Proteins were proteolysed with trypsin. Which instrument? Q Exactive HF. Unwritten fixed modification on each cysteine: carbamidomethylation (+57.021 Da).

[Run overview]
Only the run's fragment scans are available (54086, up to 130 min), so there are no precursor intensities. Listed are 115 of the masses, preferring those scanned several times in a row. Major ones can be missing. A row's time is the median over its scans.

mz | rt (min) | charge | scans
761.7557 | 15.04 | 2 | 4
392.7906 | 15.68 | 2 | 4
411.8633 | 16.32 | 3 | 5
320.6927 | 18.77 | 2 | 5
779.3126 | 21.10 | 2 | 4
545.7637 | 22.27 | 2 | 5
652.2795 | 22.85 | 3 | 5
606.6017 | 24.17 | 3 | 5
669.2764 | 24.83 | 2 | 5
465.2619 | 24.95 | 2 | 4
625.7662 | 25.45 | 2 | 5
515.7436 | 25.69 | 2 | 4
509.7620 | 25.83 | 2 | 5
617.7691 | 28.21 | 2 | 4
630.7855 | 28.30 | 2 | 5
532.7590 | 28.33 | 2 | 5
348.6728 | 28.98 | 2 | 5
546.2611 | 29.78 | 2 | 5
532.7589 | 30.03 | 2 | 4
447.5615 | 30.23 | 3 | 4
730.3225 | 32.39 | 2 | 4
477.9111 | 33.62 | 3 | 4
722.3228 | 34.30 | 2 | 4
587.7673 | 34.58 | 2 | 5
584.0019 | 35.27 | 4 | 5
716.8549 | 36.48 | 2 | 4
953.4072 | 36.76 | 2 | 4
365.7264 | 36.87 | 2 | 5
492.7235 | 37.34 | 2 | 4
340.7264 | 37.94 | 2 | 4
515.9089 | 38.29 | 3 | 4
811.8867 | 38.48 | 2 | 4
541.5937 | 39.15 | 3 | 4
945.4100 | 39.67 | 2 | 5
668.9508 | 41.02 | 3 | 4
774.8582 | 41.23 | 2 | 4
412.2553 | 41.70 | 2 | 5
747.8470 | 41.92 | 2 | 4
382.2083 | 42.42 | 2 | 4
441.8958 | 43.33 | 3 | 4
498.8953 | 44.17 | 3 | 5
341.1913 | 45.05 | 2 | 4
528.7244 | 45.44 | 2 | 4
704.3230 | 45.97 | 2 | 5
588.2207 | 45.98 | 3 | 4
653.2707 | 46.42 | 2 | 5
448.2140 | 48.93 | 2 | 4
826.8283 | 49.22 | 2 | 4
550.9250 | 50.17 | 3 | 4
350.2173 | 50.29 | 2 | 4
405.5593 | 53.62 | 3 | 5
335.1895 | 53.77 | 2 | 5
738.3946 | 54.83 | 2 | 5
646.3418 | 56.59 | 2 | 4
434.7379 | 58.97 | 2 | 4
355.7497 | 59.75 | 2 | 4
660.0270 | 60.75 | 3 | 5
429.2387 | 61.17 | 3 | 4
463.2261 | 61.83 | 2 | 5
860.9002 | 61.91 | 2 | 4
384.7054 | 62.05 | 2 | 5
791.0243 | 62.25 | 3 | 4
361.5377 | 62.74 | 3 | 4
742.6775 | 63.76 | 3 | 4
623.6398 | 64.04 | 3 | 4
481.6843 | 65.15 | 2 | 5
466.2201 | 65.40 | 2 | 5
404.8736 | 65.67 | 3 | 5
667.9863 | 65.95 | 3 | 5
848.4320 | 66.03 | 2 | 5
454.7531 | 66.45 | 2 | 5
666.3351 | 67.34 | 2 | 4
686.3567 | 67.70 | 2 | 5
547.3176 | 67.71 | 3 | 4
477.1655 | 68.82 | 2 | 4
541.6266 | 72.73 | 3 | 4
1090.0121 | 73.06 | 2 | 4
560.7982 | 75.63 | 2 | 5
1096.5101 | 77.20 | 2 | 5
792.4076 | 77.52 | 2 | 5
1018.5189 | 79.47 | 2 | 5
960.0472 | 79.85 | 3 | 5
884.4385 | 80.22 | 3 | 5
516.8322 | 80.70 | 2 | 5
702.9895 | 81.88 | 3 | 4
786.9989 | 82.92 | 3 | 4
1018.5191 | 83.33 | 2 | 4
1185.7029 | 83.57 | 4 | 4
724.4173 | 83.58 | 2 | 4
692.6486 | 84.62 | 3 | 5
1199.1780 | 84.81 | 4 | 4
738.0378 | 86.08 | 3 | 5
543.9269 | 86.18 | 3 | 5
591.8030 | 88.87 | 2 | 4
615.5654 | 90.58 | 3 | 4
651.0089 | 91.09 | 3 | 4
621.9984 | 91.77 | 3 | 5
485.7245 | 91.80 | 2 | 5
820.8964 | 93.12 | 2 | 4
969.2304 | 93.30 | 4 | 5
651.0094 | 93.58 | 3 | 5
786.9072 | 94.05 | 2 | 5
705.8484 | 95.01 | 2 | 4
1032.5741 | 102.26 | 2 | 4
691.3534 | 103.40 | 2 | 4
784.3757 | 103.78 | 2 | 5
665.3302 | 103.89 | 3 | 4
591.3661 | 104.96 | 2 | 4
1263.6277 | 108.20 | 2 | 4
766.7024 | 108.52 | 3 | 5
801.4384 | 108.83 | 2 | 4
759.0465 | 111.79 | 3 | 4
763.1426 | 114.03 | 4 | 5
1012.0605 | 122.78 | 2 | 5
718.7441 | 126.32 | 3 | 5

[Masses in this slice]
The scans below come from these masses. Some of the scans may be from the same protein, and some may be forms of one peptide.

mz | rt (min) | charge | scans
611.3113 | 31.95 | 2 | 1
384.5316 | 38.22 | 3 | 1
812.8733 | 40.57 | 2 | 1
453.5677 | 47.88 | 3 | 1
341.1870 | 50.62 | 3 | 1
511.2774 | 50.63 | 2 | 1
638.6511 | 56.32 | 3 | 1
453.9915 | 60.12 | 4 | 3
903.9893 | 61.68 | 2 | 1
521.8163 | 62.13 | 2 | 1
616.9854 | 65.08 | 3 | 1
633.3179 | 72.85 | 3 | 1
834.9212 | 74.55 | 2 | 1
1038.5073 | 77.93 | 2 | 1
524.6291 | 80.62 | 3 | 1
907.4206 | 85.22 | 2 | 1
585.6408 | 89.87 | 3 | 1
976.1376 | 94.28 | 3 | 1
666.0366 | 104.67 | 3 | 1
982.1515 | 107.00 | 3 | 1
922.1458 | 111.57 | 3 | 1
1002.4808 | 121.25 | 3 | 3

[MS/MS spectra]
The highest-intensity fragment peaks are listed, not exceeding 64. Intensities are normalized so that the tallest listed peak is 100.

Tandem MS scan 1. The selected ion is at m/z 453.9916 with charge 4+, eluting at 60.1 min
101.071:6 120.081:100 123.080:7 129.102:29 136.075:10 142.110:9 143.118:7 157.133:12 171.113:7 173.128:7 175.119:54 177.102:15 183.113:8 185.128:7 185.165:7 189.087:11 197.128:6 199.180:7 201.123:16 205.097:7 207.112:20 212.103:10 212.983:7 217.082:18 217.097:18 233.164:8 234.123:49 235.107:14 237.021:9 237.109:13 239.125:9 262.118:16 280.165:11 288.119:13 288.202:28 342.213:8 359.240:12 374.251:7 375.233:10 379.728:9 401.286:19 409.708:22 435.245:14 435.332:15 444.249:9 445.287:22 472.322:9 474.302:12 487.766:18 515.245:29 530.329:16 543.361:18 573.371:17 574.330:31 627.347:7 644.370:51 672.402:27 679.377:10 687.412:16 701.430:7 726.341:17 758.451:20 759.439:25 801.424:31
Suggested sequence: KMYRAGM(ox)ASILSQLAR isolated at M+1 (35%); KM(ox)YRAGMASILSQLAR isolated at M+1 (25%); KLDAYGFNSSSLELIR (15%)
Annotated peaks, assuming the first: 101.071 (immonium Q) | 136.075 (immonium Y) | 175.119 (y1) | 342.213 (y3-NH3) | 359.240 (y3) | 574.330 (y5) | 687.412 (y6)

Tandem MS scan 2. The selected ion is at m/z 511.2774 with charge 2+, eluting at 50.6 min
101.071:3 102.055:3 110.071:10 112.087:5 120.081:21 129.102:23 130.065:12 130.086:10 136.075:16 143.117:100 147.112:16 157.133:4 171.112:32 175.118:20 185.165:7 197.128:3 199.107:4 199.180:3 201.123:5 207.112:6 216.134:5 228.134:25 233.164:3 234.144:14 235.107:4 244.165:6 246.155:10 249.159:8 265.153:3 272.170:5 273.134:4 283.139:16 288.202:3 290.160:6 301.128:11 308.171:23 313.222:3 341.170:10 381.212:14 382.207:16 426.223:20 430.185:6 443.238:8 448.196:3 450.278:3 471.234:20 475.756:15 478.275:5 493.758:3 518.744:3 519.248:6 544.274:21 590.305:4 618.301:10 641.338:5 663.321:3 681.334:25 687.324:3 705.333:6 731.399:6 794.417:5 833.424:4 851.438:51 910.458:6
Suggested sequence: AVGLHYFSK (99%)
Annotated peaks: 110.071 (immonium H) | 120.081 (immonium F) | 129.102 (y1-H2O) | 130.086 (y1-NH3) | 136.075 (immonium Y) | 143.117 (a2) | 147.112 (y1) | 171.112 (b2) | 207.112 (int(FS-CO)) | 216.134 (y2-H2O) | 228.134 (b3) | 234.144 (y2) | 235.107 (int(FS)) | 273.134 (int(HY-CO)) | 301.128 (int(HY)) | 308.171 (int(GLH)) | 341.170 (y5++) | 381.212 (y3) | 426.223 (y7++) | 448.196 (int(HYF)) | 450.278 (a5) | 471.234 (int(GLHY)) | 475.756 (y8++) | 478.275 (b5) | 544.274 (y4) | 641.338 (b6) | 663.321 (y5-H2O) | 681.334 (y5) | 794.417 (y6) | 833.424 (y7-H2O) | 851.438 (y7)

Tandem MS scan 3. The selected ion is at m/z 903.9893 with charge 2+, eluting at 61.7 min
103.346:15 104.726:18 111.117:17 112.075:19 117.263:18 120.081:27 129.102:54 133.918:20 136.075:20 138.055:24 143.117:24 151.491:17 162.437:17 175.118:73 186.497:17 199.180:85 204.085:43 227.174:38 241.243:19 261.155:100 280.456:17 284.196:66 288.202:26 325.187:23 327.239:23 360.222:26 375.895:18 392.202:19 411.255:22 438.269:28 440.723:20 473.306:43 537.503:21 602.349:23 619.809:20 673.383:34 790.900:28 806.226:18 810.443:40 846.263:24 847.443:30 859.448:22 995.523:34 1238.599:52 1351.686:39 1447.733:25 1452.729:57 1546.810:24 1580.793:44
Suggested sequence: ILGATIDQNAHAELVNK (99%)
Annotated peaks: 129.102 (y1-H2O) | 199.180 (a2) | 227.174 (b2) | 261.155 (y2) | 284.196 (b3) | 360.222 (y3) | 438.269 (b5-H2O) | 473.306 (y4) | 602.349 (y5) | 619.809 (y11++) | 673.383 (y6) | 790.900 (y15++) | 810.443 (y7) | 847.443 (y16++) | 995.523 (y9) | 1238.599 (y11) | 1351.686 (y12) | 1447.733 (b14) | 1452.729 (y13) | 1546.810 (b15) | 1580.793 (y15)

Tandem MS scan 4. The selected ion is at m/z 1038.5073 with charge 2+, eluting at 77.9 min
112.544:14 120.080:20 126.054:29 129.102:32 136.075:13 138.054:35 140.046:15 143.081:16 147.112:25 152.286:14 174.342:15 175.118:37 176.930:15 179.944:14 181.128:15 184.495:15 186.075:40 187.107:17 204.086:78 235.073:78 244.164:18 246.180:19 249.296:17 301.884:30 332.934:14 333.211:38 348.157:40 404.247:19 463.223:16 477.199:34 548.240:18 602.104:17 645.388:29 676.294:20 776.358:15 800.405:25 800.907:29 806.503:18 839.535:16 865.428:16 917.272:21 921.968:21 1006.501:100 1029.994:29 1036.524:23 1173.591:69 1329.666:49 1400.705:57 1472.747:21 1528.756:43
Suggested sequence: SM(ox)IEAGAAGVHFEDQLASVK (99%)
Annotated peaks: 120.080 (immonium F) | 129.102 (y1-H2O) | 143.081 (int(AA)) | 147.112 (y1) | 187.107 (int(SV)) | 235.073 (b2) | 246.180 (y2) | 333.211 (y3) | 348.157 (b3) | 404.247 (y4) | 477.199 (b4) | 548.240 (b5) | 645.388 (y6) | 676.294 (b7) | 800.405 (y16++) | 800.907 (y16++ iso1) | 1006.501 (prec-CH4SO++) | 1029.994 (prec-NH3++) | 1036.524 (y9) | 1173.591 (y10) | 1329.666 (y12) | 1400.705 (y13) | 1528.756 (y15)

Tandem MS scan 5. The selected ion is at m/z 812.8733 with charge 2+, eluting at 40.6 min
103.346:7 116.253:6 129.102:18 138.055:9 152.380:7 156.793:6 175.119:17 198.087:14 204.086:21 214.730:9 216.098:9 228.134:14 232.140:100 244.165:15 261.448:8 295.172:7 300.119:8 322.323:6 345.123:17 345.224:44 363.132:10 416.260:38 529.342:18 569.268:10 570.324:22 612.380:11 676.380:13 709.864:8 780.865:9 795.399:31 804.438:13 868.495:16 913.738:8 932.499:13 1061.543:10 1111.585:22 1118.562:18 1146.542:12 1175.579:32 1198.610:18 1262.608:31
Suggested sequence: GGTM(ox)SGGEQQM(ox)LAIGR (99%)
Annotated peaks: 175.119 (y1) | 198.087 (b3-H2O) | 216.098 (b3) | 232.140 (y2) | 345.123 (b4-H2O) | 345.224 (y3) | 363.132 (b4) | 416.260 (y4) | 529.342 (y5) | 612.380 (y6-CH4SO) | 676.380 (y6) | 804.438 (y7) | 868.495 (y8-CH4SO) | 932.499 (y8) | 1061.543 (y9) | 1111.585 (y11-CH4SO) | 1118.562 (y10) | 1175.579 (y11) | 1198.610 (y12-CH4SO) | 1262.608 (y12)

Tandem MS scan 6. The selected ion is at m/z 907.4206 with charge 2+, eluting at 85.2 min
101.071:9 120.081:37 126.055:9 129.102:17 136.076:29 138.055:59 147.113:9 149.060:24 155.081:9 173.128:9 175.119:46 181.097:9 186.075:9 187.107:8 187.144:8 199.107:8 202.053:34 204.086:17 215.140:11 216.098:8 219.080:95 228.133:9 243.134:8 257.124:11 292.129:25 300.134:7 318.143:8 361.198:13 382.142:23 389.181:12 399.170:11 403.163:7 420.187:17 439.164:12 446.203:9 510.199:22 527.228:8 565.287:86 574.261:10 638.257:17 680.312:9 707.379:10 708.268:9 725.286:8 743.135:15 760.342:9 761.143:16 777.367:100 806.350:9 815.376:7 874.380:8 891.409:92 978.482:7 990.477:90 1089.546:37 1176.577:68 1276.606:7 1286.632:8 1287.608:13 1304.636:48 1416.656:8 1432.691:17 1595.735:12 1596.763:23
Suggested sequence: AM(ox)YQQSVVNPDGFWR (99%)
Annotated peaks: 101.071 (immonium Q) | 120.081 (immonium F) | 136.076 (immonium Y) | 155.081 (b2-CH4SO) | 175.119 (y1) | 187.107 (int(SV)) | 216.098 (int(QS)) | 219.080 (b2) | 257.124 (int(QQ)) | 292.129 (int(YQ)) | 318.143 (b3-CH4SO) | 361.198 (y2) | 382.142 (b3) | 420.187 (int(YQQ)) | 439.164 (int(M(ox)YQ)) | 446.203 (b4-CH4SO) | 510.199 (b4) | 565.287 (y4) | 574.261 (b5-CH4SO) | 638.257 (b5) | 680.312 (y5) | 708.268 (b6-NH3) | 725.286 (b6) | 760.342 (y6-NH3) | 777.367 (y6) | 806.350 (b7-H2O) | 874.380 (y7-NH3) | 891.409 (y7) | 990.477 (y8) | 1089.546 (y9) | 1176.577 (y10) | 1286.632 (y11-H2O) | 1287.608 (y11-NH3) | 1304.636 (y11) | 1432.691 (y12)

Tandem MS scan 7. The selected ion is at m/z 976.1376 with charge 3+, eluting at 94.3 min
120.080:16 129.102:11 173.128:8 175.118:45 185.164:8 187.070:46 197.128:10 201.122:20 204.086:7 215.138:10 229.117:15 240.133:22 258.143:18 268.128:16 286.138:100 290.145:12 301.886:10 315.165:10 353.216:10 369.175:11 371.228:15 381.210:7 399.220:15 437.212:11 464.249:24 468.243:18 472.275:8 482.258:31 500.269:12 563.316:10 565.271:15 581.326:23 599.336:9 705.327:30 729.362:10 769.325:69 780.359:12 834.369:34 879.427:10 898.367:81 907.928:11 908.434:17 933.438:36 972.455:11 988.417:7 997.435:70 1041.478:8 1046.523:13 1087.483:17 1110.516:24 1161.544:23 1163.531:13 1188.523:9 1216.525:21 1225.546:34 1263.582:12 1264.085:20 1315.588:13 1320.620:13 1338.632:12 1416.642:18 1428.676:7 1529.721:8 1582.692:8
Suggested sequence: EGVITVEEGKSLDNELDVVEGM(ox)QFDR isolated at M+2 (90%)
Annotated peaks: 120.080 (immonium F) | 173.128 (int(TV-CO)) | 175.118 (y1) | 187.070 (b2) | 197.128 (int(IT-H2O)) | 201.122 (int(TV)) | 215.138 (int(IT)) | 229.117 (int(VE)) | 258.143 (a3) | 268.128 (b3-H2O) | 286.138 (b3) | 290.145 (y2) | 315.165 (int(EGK)) | 371.228 (a4) | 381.210 (b4-H2O) | 399.220 (b4) | 437.212 (y3) | 472.275 (a5) | 482.258 (b5-H2O) | 500.269 (b5) | 565.271 (y4) | 581.326 (b6-H2O) | 599.336 (b6) | 705.327 (y6-CH4SO) | 769.325 (y6) | 834.369 (y7-CH4SO) | 898.367 (y7) | 933.438 (y8-CH4SO) | 997.435 (y8) | 1163.531 (y20++) | 1263.582 (y22++) | 1264.085 (y22++ iso1)

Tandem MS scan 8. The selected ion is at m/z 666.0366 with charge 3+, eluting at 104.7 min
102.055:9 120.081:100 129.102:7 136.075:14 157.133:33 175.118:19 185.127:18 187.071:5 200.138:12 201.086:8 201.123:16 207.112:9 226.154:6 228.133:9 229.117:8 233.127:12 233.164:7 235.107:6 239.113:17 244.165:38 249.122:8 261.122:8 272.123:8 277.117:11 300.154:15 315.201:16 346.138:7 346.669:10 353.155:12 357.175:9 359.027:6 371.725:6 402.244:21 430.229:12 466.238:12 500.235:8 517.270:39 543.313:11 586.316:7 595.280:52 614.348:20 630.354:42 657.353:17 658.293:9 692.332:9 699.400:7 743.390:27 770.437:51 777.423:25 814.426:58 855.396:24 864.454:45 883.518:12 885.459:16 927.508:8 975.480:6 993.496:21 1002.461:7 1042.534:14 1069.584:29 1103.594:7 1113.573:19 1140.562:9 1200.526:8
Suggested sequence: no peptide assigned

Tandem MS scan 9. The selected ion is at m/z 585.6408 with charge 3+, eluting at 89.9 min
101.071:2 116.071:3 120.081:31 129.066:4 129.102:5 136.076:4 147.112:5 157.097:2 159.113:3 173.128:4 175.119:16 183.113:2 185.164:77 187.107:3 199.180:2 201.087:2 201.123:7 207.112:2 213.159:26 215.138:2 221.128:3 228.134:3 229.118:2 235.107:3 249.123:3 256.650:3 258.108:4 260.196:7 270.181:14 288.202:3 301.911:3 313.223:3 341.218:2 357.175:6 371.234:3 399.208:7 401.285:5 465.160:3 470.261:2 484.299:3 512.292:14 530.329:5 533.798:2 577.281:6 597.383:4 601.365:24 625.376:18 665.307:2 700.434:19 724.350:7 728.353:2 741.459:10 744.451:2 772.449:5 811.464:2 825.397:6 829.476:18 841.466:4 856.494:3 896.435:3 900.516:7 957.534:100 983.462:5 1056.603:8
Suggested sequence: RQNLLFSATFSDDIK (99%)
Annotated peaks: 101.071 (immonium Q) | 120.081 (immonium F) | 129.102 (y1-H2O) | 147.112 (y1) | 256.650 (b4++) | 260.196 (y2) | 341.218 (int(NLL)) | 399.208 (b3) | 465.160 (int(FSDD)) | 484.299 (a4) | 512.292 (b4) | 577.281 (y5) | 597.383 (a5) | 625.376 (b5) | 724.350 (y6) | 744.451 (a6) | 772.449 (b6) | 825.397 (y7) | 841.466 (b7-H2O) | 896.435 (y8) | 983.462 (y9)

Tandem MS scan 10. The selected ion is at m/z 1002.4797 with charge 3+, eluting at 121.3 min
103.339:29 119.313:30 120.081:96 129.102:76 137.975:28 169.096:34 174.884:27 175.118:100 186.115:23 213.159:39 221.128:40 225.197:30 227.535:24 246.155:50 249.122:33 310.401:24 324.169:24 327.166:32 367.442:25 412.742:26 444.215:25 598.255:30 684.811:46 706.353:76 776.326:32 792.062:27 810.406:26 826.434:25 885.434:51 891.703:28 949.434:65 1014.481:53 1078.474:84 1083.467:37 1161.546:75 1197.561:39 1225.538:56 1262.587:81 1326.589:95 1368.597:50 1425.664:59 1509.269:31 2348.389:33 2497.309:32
Suggested sequence: AATTTFM(ox)TNQIGDVLVTFENEAEM(ox)IAR (90%)
Annotated peaks: 120.081 (immonium F) | 175.118 (y1) | 213.159 (int(VL)) | 221.128 (int(TF-CO)) | 246.155 (y2) | 249.122 (int(TF)) | 327.166 (b4-H2O) | 706.353 (y6) | 810.406 (y14-H2O++) | 885.434 (y8-CH4SO) | 949.434 (y8) | 1014.481 (y9-CH4SO) | 1078.474 (y9) | 1083.467 (b10) | 1161.546 (y10-CH4SO) | 1225.538 (y10) | 1262.587 (y11-CH4SO) | 1326.589 (y11) | 1368.597 (b13) | 1425.664 (y12)

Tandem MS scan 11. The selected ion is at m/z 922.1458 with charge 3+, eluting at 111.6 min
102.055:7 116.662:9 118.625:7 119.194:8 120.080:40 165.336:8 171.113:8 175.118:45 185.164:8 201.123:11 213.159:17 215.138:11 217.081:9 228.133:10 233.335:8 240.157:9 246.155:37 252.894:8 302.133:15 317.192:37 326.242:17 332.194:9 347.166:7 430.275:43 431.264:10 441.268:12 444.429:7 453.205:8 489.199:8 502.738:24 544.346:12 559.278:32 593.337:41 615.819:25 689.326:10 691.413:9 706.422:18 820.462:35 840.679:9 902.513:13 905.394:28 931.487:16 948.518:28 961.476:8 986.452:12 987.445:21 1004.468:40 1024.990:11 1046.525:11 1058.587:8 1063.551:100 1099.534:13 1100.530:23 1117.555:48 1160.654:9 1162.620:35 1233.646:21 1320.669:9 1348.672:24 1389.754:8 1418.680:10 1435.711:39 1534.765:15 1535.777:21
Suggested sequence: LNNM(ox)SLTDVLIVSDAVDQNLYLAAR (75%)
Annotated peaks: 171.113 (int(AV)) | 175.118 (y1) | 185.164 (int(VL-CO)) | 201.123 (int(SL)) | 213.159 (int(VL)) | 215.138 (int(LT)) | 217.081 (int(TD)) | 228.133 (b2) | 246.155 (y2) | 302.133 (int(VSD)) | 317.192 (y3) | 326.242 (int(VLI)) | 430.275 (y4) | 441.268 (int(DVLI)) | 593.337 (y5) | 689.326 (b6) | 706.422 (y6) | 820.462 (y7) | 905.394 (b8) | 931.487 (y8-NH3) | 948.518 (y8) | 986.452 (b9-H2O) | 987.445 (b9-NH3) | 1004.468 (b9) | 1046.525 (y9-NH3) | 1063.551 (y9) | 1099.534 (b10-H2O) | 1100.530 (b10-NH3) | 1117.555 (b10) | 1162.620 (y10) | 1233.646 (y11) | 1348.672 (y12) | 1418.680 (y13-NH3) | 1435.711 (y13)

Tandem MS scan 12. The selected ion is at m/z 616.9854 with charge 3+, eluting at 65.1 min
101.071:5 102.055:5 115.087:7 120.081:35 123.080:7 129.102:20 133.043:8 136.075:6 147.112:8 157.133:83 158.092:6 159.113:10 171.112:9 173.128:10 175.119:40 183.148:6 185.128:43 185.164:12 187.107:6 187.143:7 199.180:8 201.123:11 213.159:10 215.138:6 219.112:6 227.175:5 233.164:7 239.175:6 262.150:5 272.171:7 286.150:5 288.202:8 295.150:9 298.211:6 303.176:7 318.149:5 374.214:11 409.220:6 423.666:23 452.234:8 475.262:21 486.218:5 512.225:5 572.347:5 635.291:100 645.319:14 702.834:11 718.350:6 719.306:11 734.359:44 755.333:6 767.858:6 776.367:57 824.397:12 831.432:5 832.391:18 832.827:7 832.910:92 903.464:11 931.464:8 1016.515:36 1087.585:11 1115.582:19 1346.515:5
Suggested sequence: AIIFDRDANVVCTAQR (99%)
Annotated peaks: 101.071 (immonium Q) | 120.081 (immonium F) | 133.043 (immonium C(cam)) | 157.133 (a2) | 158.092 (y1-NH3) | 175.119 (y1) | 185.128 (b2) | 199.180 (int(II-CO)) | 227.175 (int(II)) | 286.150 (y2-NH3) | 298.211 (b3) | 303.176 (y2) | 318.149 (y5++) | 374.214 (y3) | 475.262 (y4) | 635.291 (y5) | 645.319 (y11++) | 702.834 (y12++) | 734.359 (y6) | 767.858 (y13-NH3++) | 776.367 (y13++) | 824.397 (y14-NH3++) | 831.432 (b7) | 832.910 (y14++) | 1016.515 (b9) | 1087.585 (a10) | 1115.582 (b10)

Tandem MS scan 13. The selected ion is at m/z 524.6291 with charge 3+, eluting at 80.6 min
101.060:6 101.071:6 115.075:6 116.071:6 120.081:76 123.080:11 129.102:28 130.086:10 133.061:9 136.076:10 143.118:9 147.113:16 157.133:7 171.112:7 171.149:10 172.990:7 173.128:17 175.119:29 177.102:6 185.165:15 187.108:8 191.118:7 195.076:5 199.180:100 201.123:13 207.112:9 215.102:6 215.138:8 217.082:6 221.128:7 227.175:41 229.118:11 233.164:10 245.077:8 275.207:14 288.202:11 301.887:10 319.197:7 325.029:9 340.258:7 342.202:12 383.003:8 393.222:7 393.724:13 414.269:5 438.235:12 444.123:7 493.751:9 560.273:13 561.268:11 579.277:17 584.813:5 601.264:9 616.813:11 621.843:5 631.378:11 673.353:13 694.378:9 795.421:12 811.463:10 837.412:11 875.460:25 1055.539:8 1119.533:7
Suggested sequence: LLLLDEPM(ox)GALDKK (99%)
Annotated peaks: 129.102 (y1-H2O) | 130.086 (y1-NH3) | 147.113 (y1) | 187.108 (y3-NH3++) | 199.180 (a2) | 227.175 (b2) | 275.207 (y2) | 340.258 (b3) | 342.202 (int(LLD)) | 438.235 (y8++) | 493.751 (y9-H2O++) | 560.273 (y10++) | 584.813 (y11-CH4SO++) | 601.264 (int(PM(ox)GALD)) | 616.813 (y11++) | 631.378 (y6) | 673.353 (y12++) | 811.463 (y8-CH4SO) | 875.460 (y8) | 1055.539 (y10-CH4SO) | 1119.533 (y10)

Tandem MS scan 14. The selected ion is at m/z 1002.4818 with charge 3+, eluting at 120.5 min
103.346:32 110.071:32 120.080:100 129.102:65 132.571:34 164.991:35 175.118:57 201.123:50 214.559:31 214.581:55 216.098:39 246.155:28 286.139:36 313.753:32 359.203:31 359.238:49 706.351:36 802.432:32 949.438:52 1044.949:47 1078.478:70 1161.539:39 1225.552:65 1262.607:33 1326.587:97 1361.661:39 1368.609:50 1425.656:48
Same precursor as scan 10. Recurring here: scan 10's y1, y2, y6, y8, y9, y10, y11 and y12.
Suggested sequence: AATTTFM(ox)TNQIGDVLVTFENEAEM(ox)IAR (90%)
Annotated peaks: 120.080 (immonium F) | 175.118 (y1) | 201.123 (int(VT)) | 216.098 (int(TN)) | 246.155 (y2) | 286.139 (int(IGD)) | 359.238 (y3) | 706.351 (y6) | 949.438 (y8) | 1078.478 (y9) | 1161.539 (y10-CH4SO) | 1225.552 (y10) | 1326.587 (y11) | 1361.661 (y12-CH4SO) | 1368.609 (b13) | 1425.656 (y12)

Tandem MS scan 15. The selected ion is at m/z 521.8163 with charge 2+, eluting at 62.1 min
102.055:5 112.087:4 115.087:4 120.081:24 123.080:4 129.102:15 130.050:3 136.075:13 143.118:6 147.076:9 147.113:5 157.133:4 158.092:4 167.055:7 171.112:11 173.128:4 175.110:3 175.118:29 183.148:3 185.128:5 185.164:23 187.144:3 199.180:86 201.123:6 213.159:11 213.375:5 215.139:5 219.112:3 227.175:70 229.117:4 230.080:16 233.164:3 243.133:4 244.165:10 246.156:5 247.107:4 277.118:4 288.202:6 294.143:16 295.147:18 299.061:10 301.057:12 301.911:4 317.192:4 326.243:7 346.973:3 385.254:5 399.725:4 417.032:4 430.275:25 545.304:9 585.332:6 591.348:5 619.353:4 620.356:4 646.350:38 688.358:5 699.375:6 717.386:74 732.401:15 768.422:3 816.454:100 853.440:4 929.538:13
Suggested sequence: ILVATDIAAR (99%)
Annotated peaks: 112.087 (immonium R-NH3) | 143.118 (int(VA-CO)) | 157.133 (int(IA-CO)) | 158.092 (y1-NH3) | 171.112 (int(VA)) | 175.118 (y1) | 185.128 (int(IA)) | 185.164 (int(LV-CO)) | 199.180 (a2) | 201.123 (int(DI-CO)) | 213.159 (int(LV)) | 227.175 (b2) | 229.117 (int(DI)) | 246.156 (y2) | 317.192 (y3) | 326.243 (b3) | 399.725 (y8-H2O++) | 430.275 (y4) | 545.304 (y5) | 646.350 (y6) | 699.375 (y7-H2O) | 717.386 (y7) | 816.454 (y8) | 929.538 (y9)

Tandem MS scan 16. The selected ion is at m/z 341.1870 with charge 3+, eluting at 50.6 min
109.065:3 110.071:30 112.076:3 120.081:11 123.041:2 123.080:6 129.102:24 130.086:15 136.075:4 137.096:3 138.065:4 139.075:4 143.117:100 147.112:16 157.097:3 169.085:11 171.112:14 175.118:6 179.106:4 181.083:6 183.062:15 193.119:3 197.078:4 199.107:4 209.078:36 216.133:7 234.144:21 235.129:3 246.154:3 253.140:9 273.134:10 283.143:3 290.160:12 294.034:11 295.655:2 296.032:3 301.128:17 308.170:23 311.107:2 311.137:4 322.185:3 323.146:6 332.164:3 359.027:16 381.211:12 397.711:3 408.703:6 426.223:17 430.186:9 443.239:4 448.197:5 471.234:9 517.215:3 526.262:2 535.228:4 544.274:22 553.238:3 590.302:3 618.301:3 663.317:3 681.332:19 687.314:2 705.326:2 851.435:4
Same neutral mass as scan 2, in a different charge state and at about the same time. The peaks in common include scan 2's b2, y1, y2, y3, y4, y5, y7 and y7++.
Suggested sequence: AVGLHYFSK (99%)
Annotated peaks: 110.071 (immonium H) | 120.081 (immonium F) | 129.102 (y1-H2O) | 130.086 (y1-NH3) | 136.075 (immonium Y) | 143.117 (a2) | 147.112 (y1) | 157.097 (int(VG)) | 171.112 (b2) | 216.133 (y2-H2O) | 234.144 (y2) | 273.134 (int(HY-CO)) | 283.143 (int(YF-CO)) | 301.128 (int(HY)) | 308.170 (int(GLH)) | 311.137 (int(YF)) | 332.164 (y5-H2O++) | 381.211 (y3) | 397.711 (y6++) | 426.223 (y7++) | 448.197 (int(HYF)) | 471.234 (int(GLHY)) | 526.262 (y4-H2O) | 535.228 (int(HYFS)) | 544.274 (y4) | 663.317 (y5-H2O) | 681.332 (y5) | 851.435 (y7)

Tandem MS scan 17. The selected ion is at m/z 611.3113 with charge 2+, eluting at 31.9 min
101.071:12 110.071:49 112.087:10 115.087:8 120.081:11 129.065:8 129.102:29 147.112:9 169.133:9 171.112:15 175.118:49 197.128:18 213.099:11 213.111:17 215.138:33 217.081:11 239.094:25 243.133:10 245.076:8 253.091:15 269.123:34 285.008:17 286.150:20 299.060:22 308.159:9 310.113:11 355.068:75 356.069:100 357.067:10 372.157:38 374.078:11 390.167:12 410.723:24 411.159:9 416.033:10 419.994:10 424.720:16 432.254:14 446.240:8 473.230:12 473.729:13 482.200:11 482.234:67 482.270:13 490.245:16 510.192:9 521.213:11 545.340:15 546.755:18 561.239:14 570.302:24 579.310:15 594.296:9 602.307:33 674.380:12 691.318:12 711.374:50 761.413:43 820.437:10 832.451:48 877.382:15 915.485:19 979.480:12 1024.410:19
Suggested sequence: ELM(ox)ASEIKER (99%)
Annotated peaks: 112.087 (immonium R-NH3) | 175.118 (y1) | 215.138 (a2) | 243.133 (b2) | 286.150 (y2-H2O) | 372.157 (b3-H2O) | 390.167 (b3) | 432.254 (y3) | 490.245 (y8++) | 545.340 (y4) | 579.310 (prec-CH4SO++) | 602.307 (prec-H2O++) | 674.380 (y5) | 761.413 (y6) | 832.451 (y7) | 915.485 (y8-CH4SO) | 979.480 (y8)

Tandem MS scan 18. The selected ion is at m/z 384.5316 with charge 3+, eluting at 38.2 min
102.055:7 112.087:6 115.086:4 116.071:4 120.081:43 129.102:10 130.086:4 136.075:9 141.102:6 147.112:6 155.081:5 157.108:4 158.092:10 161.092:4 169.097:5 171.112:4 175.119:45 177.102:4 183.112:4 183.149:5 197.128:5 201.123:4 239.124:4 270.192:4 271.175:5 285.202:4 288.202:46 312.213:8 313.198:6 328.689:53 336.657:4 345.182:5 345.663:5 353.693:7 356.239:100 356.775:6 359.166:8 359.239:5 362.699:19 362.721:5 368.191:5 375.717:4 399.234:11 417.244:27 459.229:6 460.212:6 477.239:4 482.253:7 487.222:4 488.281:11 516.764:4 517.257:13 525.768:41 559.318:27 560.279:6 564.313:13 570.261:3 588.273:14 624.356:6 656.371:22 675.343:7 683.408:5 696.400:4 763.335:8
Suggested sequence: TSRDQFEIR (99%)
Annotated peaks: 102.055 (immonium E) | 112.087 (immonium R-NH3) | 120.081 (immonium F) | 157.108 (y1-H2O) | 158.092 (y1-NH3) | 161.092 (a2) | 175.119 (y1) | 270.192 (y2-H2O) | 271.175 (y2-NH3) | 288.202 (y2) | 359.166 (b6-H2O++) | 399.234 (y3-H2O) | 417.244 (y3) | 460.212 (b4) | 482.253 (y7++) | 487.222 (int(SRDQ)) | 516.764 (y8-H2O++) | 517.257 (y8-NH3++) | 525.768 (y8++) | 560.279 (a5) | 564.313 (y4) | 570.261 (b5-H2O) | 588.273 (b5) | 675.343 (y5-NH3)

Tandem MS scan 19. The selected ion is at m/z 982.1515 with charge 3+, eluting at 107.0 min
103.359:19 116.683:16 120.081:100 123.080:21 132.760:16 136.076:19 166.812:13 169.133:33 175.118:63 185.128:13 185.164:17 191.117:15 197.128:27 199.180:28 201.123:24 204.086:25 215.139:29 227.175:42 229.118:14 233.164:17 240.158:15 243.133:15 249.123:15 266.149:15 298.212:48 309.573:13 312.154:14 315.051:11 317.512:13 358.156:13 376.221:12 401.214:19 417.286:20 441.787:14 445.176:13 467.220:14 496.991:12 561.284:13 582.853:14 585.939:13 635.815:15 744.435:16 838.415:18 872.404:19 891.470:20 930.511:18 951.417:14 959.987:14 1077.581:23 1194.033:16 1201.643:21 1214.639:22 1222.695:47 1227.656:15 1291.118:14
Suggested sequence: LLAFLDQEM(ox)SDSLSYHFWNSGVVIR isolated at M+1 (90%)
Annotated peaks: 120.081 (immonium F) | 136.076 (immonium Y) | 175.118 (y1) | 199.180 (a2) | 227.175 (b2) | 298.212 (b3) | 744.435 (y7) | 1077.581 (y9) | 1214.639 (y10)

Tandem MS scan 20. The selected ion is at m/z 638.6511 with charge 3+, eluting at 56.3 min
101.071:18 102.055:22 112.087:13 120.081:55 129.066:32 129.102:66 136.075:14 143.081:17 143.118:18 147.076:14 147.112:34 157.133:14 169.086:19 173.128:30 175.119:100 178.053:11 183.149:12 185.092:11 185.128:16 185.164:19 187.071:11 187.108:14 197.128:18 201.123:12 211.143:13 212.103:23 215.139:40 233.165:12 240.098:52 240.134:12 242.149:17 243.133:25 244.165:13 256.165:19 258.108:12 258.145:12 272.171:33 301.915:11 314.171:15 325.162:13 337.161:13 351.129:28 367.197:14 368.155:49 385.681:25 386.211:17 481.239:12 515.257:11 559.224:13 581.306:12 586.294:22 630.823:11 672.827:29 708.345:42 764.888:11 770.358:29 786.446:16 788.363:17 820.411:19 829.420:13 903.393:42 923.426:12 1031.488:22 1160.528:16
Suggested sequence: EQQIAALEKDW(ox)AENPR (90%)
Annotated peaks: 101.071 (immonium Q) | 102.055 (a1) | 112.087 (immonium R-NH3) | 143.081 (int(AA)) | 157.133 (int(IA-CO)) | 175.119 (y1) | 185.128 (int(IA)) | 212.103 (int(NP)) | 215.139 (int(LE-CO)) | 240.098 (b2-H2O) | 240.134 (int(EK-H2O)) | 242.149 (int(QI)) | 243.133 (int(LE)) | 256.165 (int(IAA)) | 258.108 (b2) | 258.145 (int(EK)) | 272.171 (y2) | 314.171 (int(ALE)) | 368.155 (b3-H2O) | 385.681 (y6-H2O++) | 386.211 (y3) | 481.239 (b4-H2O) | 515.257 (y4) | 586.294 (y5) | 672.827 (y11++) | 708.345 (y12++) | 764.888 (y13++) | 770.358 (y6-H2O) | 788.363 (y6) | 820.411 (y14-NH3++) | 903.393 (y7) | 1031.488 (y8) | 1160.528 (y9)

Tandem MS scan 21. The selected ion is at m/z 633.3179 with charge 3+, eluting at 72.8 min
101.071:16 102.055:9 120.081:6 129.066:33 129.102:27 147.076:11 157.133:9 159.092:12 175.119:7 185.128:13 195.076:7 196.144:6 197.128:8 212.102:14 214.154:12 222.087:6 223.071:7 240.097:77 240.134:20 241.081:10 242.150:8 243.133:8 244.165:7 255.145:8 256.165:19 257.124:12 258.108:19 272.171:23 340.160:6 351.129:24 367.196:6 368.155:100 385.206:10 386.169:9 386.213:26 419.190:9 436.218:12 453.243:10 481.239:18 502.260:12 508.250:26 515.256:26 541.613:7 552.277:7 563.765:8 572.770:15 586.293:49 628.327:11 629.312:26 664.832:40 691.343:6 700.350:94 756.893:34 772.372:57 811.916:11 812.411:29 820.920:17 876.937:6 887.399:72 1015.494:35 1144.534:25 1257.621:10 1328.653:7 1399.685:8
Against scan 20, the neutral mass is about 16.00 Da lighter. Shared peaks include that scan's b2, y1, y2, y3, y4 and y5. Moved by the same mass, divided by the ion's charge: scan 20's y6 to 772.372, y7 to 887.399, y8 to 1015.494, y9 to 1144.534, y11++ to 664.832.
Suggested sequence: EQQIAALEKDWAENPR (99%)
Annotated peaks: 101.071 (immonium Q) | 102.055 (a1) | 157.133 (int(IA-CO)) | 159.092 (immonium W) | 175.119 (y1) | 185.128 (int(IA)) | 212.102 (int(NP)) | 214.154 (int(QI-CO)) | 240.097 (b2-H2O) | 241.081 (b2-NH3) | 242.150 (int(QI)) | 243.133 (int(LE)) | 255.145 (y2-NH3) | 256.165 (int(IAA)) | 257.124 (int(QQ)) | 258.108 (b2) | 272.171 (y2) | 368.155 (b3-H2O) | 385.206 (int(AALE)) | 386.169 (b3) | 386.213 (y3) | 481.239 (b4-H2O) | 508.250 (y8++) | 515.256 (y4) | 552.277 (b5-H2O) | 563.765 (y9-H2O++) | 572.770 (y9++) | 586.293 (y5) | 629.312 (y10++) | 664.832 (y11++) | 691.343 (y12-H2O++) | 700.350 (y12++) | 756.893 (y13++) | 772.372 (y6) | 811.916 (y14-H2O++) | 812.411 (y14-NH3++) | 820.920 (y14++) | 887.399 (y7) | 1015.494 (y8) | 1144.534 (y9) | 1257.621 (y10) | 1328.653 (y11) | 1399.685 (y12)

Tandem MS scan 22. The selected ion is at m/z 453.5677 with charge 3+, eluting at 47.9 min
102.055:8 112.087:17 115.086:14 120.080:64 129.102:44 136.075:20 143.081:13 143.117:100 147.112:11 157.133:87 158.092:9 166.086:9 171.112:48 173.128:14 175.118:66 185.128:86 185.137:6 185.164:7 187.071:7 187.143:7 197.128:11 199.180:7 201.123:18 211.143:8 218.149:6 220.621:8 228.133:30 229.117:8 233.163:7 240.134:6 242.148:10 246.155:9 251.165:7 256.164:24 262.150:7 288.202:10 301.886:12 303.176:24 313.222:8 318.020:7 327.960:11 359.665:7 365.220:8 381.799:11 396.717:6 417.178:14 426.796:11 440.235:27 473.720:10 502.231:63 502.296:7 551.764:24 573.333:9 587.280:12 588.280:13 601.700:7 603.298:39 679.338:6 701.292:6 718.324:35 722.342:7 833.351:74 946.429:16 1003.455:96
Suggested sequence: LAAVGLDDYHQR isolated at M+1 (99%)
Annotated peaks: 112.087 (immonium R-NH3) | 115.086 (int(AA-CO)) | 136.075 (immonium Y) | 143.081 (int(AA)) | 143.117 (int(AV-CO)) | 157.133 (a2) | 158.092 (y1-NH3) | 171.112 (int(AV)) | 175.118 (y1) | 185.128 (b2) | 201.123 (int(LD-CO)) | 220.621 (y3++) | 228.133 (int(AVG)) | 229.117 (int(LD)) | 242.148 (int(AAV)) | 256.164 (b3) | 303.176 (y2) | 359.665 (y5++) | 417.178 (y6++) | 440.235 (y3) | 473.720 (y7++) | 502.231 (y8++) | 551.764 (y9++) | 587.280 (y10++) | 603.298 (y4) | 701.292 (y5-NH3) | 718.324 (y5) | 833.351 (y6) | 946.429 (y7) | 1003.455 (y8)

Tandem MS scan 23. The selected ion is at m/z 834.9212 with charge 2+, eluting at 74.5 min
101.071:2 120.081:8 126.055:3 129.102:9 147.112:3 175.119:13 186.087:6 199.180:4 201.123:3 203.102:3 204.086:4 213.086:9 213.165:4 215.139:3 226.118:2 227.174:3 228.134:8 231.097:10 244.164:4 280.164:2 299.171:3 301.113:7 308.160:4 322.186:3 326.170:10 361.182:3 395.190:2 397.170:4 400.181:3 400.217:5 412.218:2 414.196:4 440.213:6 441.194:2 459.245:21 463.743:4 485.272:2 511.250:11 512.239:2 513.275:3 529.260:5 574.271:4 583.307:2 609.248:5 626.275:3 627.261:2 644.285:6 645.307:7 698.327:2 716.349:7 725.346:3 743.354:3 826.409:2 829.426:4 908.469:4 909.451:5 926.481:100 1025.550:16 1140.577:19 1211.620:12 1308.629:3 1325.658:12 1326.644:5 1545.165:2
Suggested sequence: ETLNADVPLAADHFR (75%)
Annotated peaks: 120.081 (immonium F) | 175.119 (y1) | 186.087 (int(NA)) | 203.102 (a2) | 213.086 (b2-H2O) | 215.139 (int(TL)) | 228.134 (int(LN)) | 231.097 (b2) | 299.171 (int(LNA)) | 301.113 (int(NAD)) | 322.186 (y2) | 326.170 (b3-H2O) | 400.181 (int(NADV)) | 400.217 (int(TLNA)) | 414.196 (int(LNAD)) | 440.213 (b4-H2O) | 441.194 (b4-NH3) | 459.245 (y3) | 463.743 (y8++) | 511.250 (b5-H2O) | 512.239 (b5-NH3) | 513.275 (y9++) | 529.260 (b5) | 574.271 (y4) | 626.275 (b6-H2O) | 627.261 (b6-NH3) | 644.285 (b6) | 645.307 (y5) | 698.327 (y6-H2O) | 716.349 (y6) | 725.346 (b7-H2O) | 743.354 (b7) | 826.409 (prec-NH3++) | 829.426 (y7) | 908.469 (y8-H2O) | 909.451 (y8-NH3) | 926.481 (y8) | 1025.550 (y9) | 1140.577 (y10) | 1211.620 (y11) | 1308.629 (y12-NH3) | 1325.658 (y12)

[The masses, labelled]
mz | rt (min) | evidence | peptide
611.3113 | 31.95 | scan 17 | ELM(ox)ASEIKER
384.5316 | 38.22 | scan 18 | TSRDQFEIR
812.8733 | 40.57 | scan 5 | GGTM(ox)SGGEQQM(ox)LAIGR
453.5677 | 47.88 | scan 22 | LAAVGLDDYHQR isolated at M+1
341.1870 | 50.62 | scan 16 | AVGLHYFSK
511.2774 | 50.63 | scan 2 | AVGLHYFSK
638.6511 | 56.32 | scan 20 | EQQIAALEKDW(ox)AENPR
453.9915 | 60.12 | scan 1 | KMYRAGM(ox)ASILSQLAR isolated at M+1 (only a guess)
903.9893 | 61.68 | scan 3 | ILGATIDQNAHAELVNK
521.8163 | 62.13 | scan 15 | ILVATDIAAR
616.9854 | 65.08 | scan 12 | AIIFDRDANVVCTAQR
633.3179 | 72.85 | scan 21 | EQQIAALEKDWAENPR
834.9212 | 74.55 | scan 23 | ETLNADVPLAADHFR (uncertain)
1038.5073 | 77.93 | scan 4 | SM(ox)IEAGAAGVHFEDQLASVK
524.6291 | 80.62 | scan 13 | LLLLDEPM(ox)GALDKK
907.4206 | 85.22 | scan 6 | AM(ox)YQQSVVNPDGFWR
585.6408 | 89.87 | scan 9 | RQNLLFSATFSDDIK
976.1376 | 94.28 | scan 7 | EGVITVEEGKSLDNELDVVEGM(ox)QFDR isolated at M+2
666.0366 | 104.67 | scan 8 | unassigned
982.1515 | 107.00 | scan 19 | LLAFLDQEM(ox)SDSLSYHFWNSGVVIR isolated at M+1
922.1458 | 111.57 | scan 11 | LNNM(ox)SLTDVLIVSDAVDQNLYLAAR (uncertain)
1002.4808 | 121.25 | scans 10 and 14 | AATTTFM(ox)TNQIGDVLVTFENEAEM(ox)IAR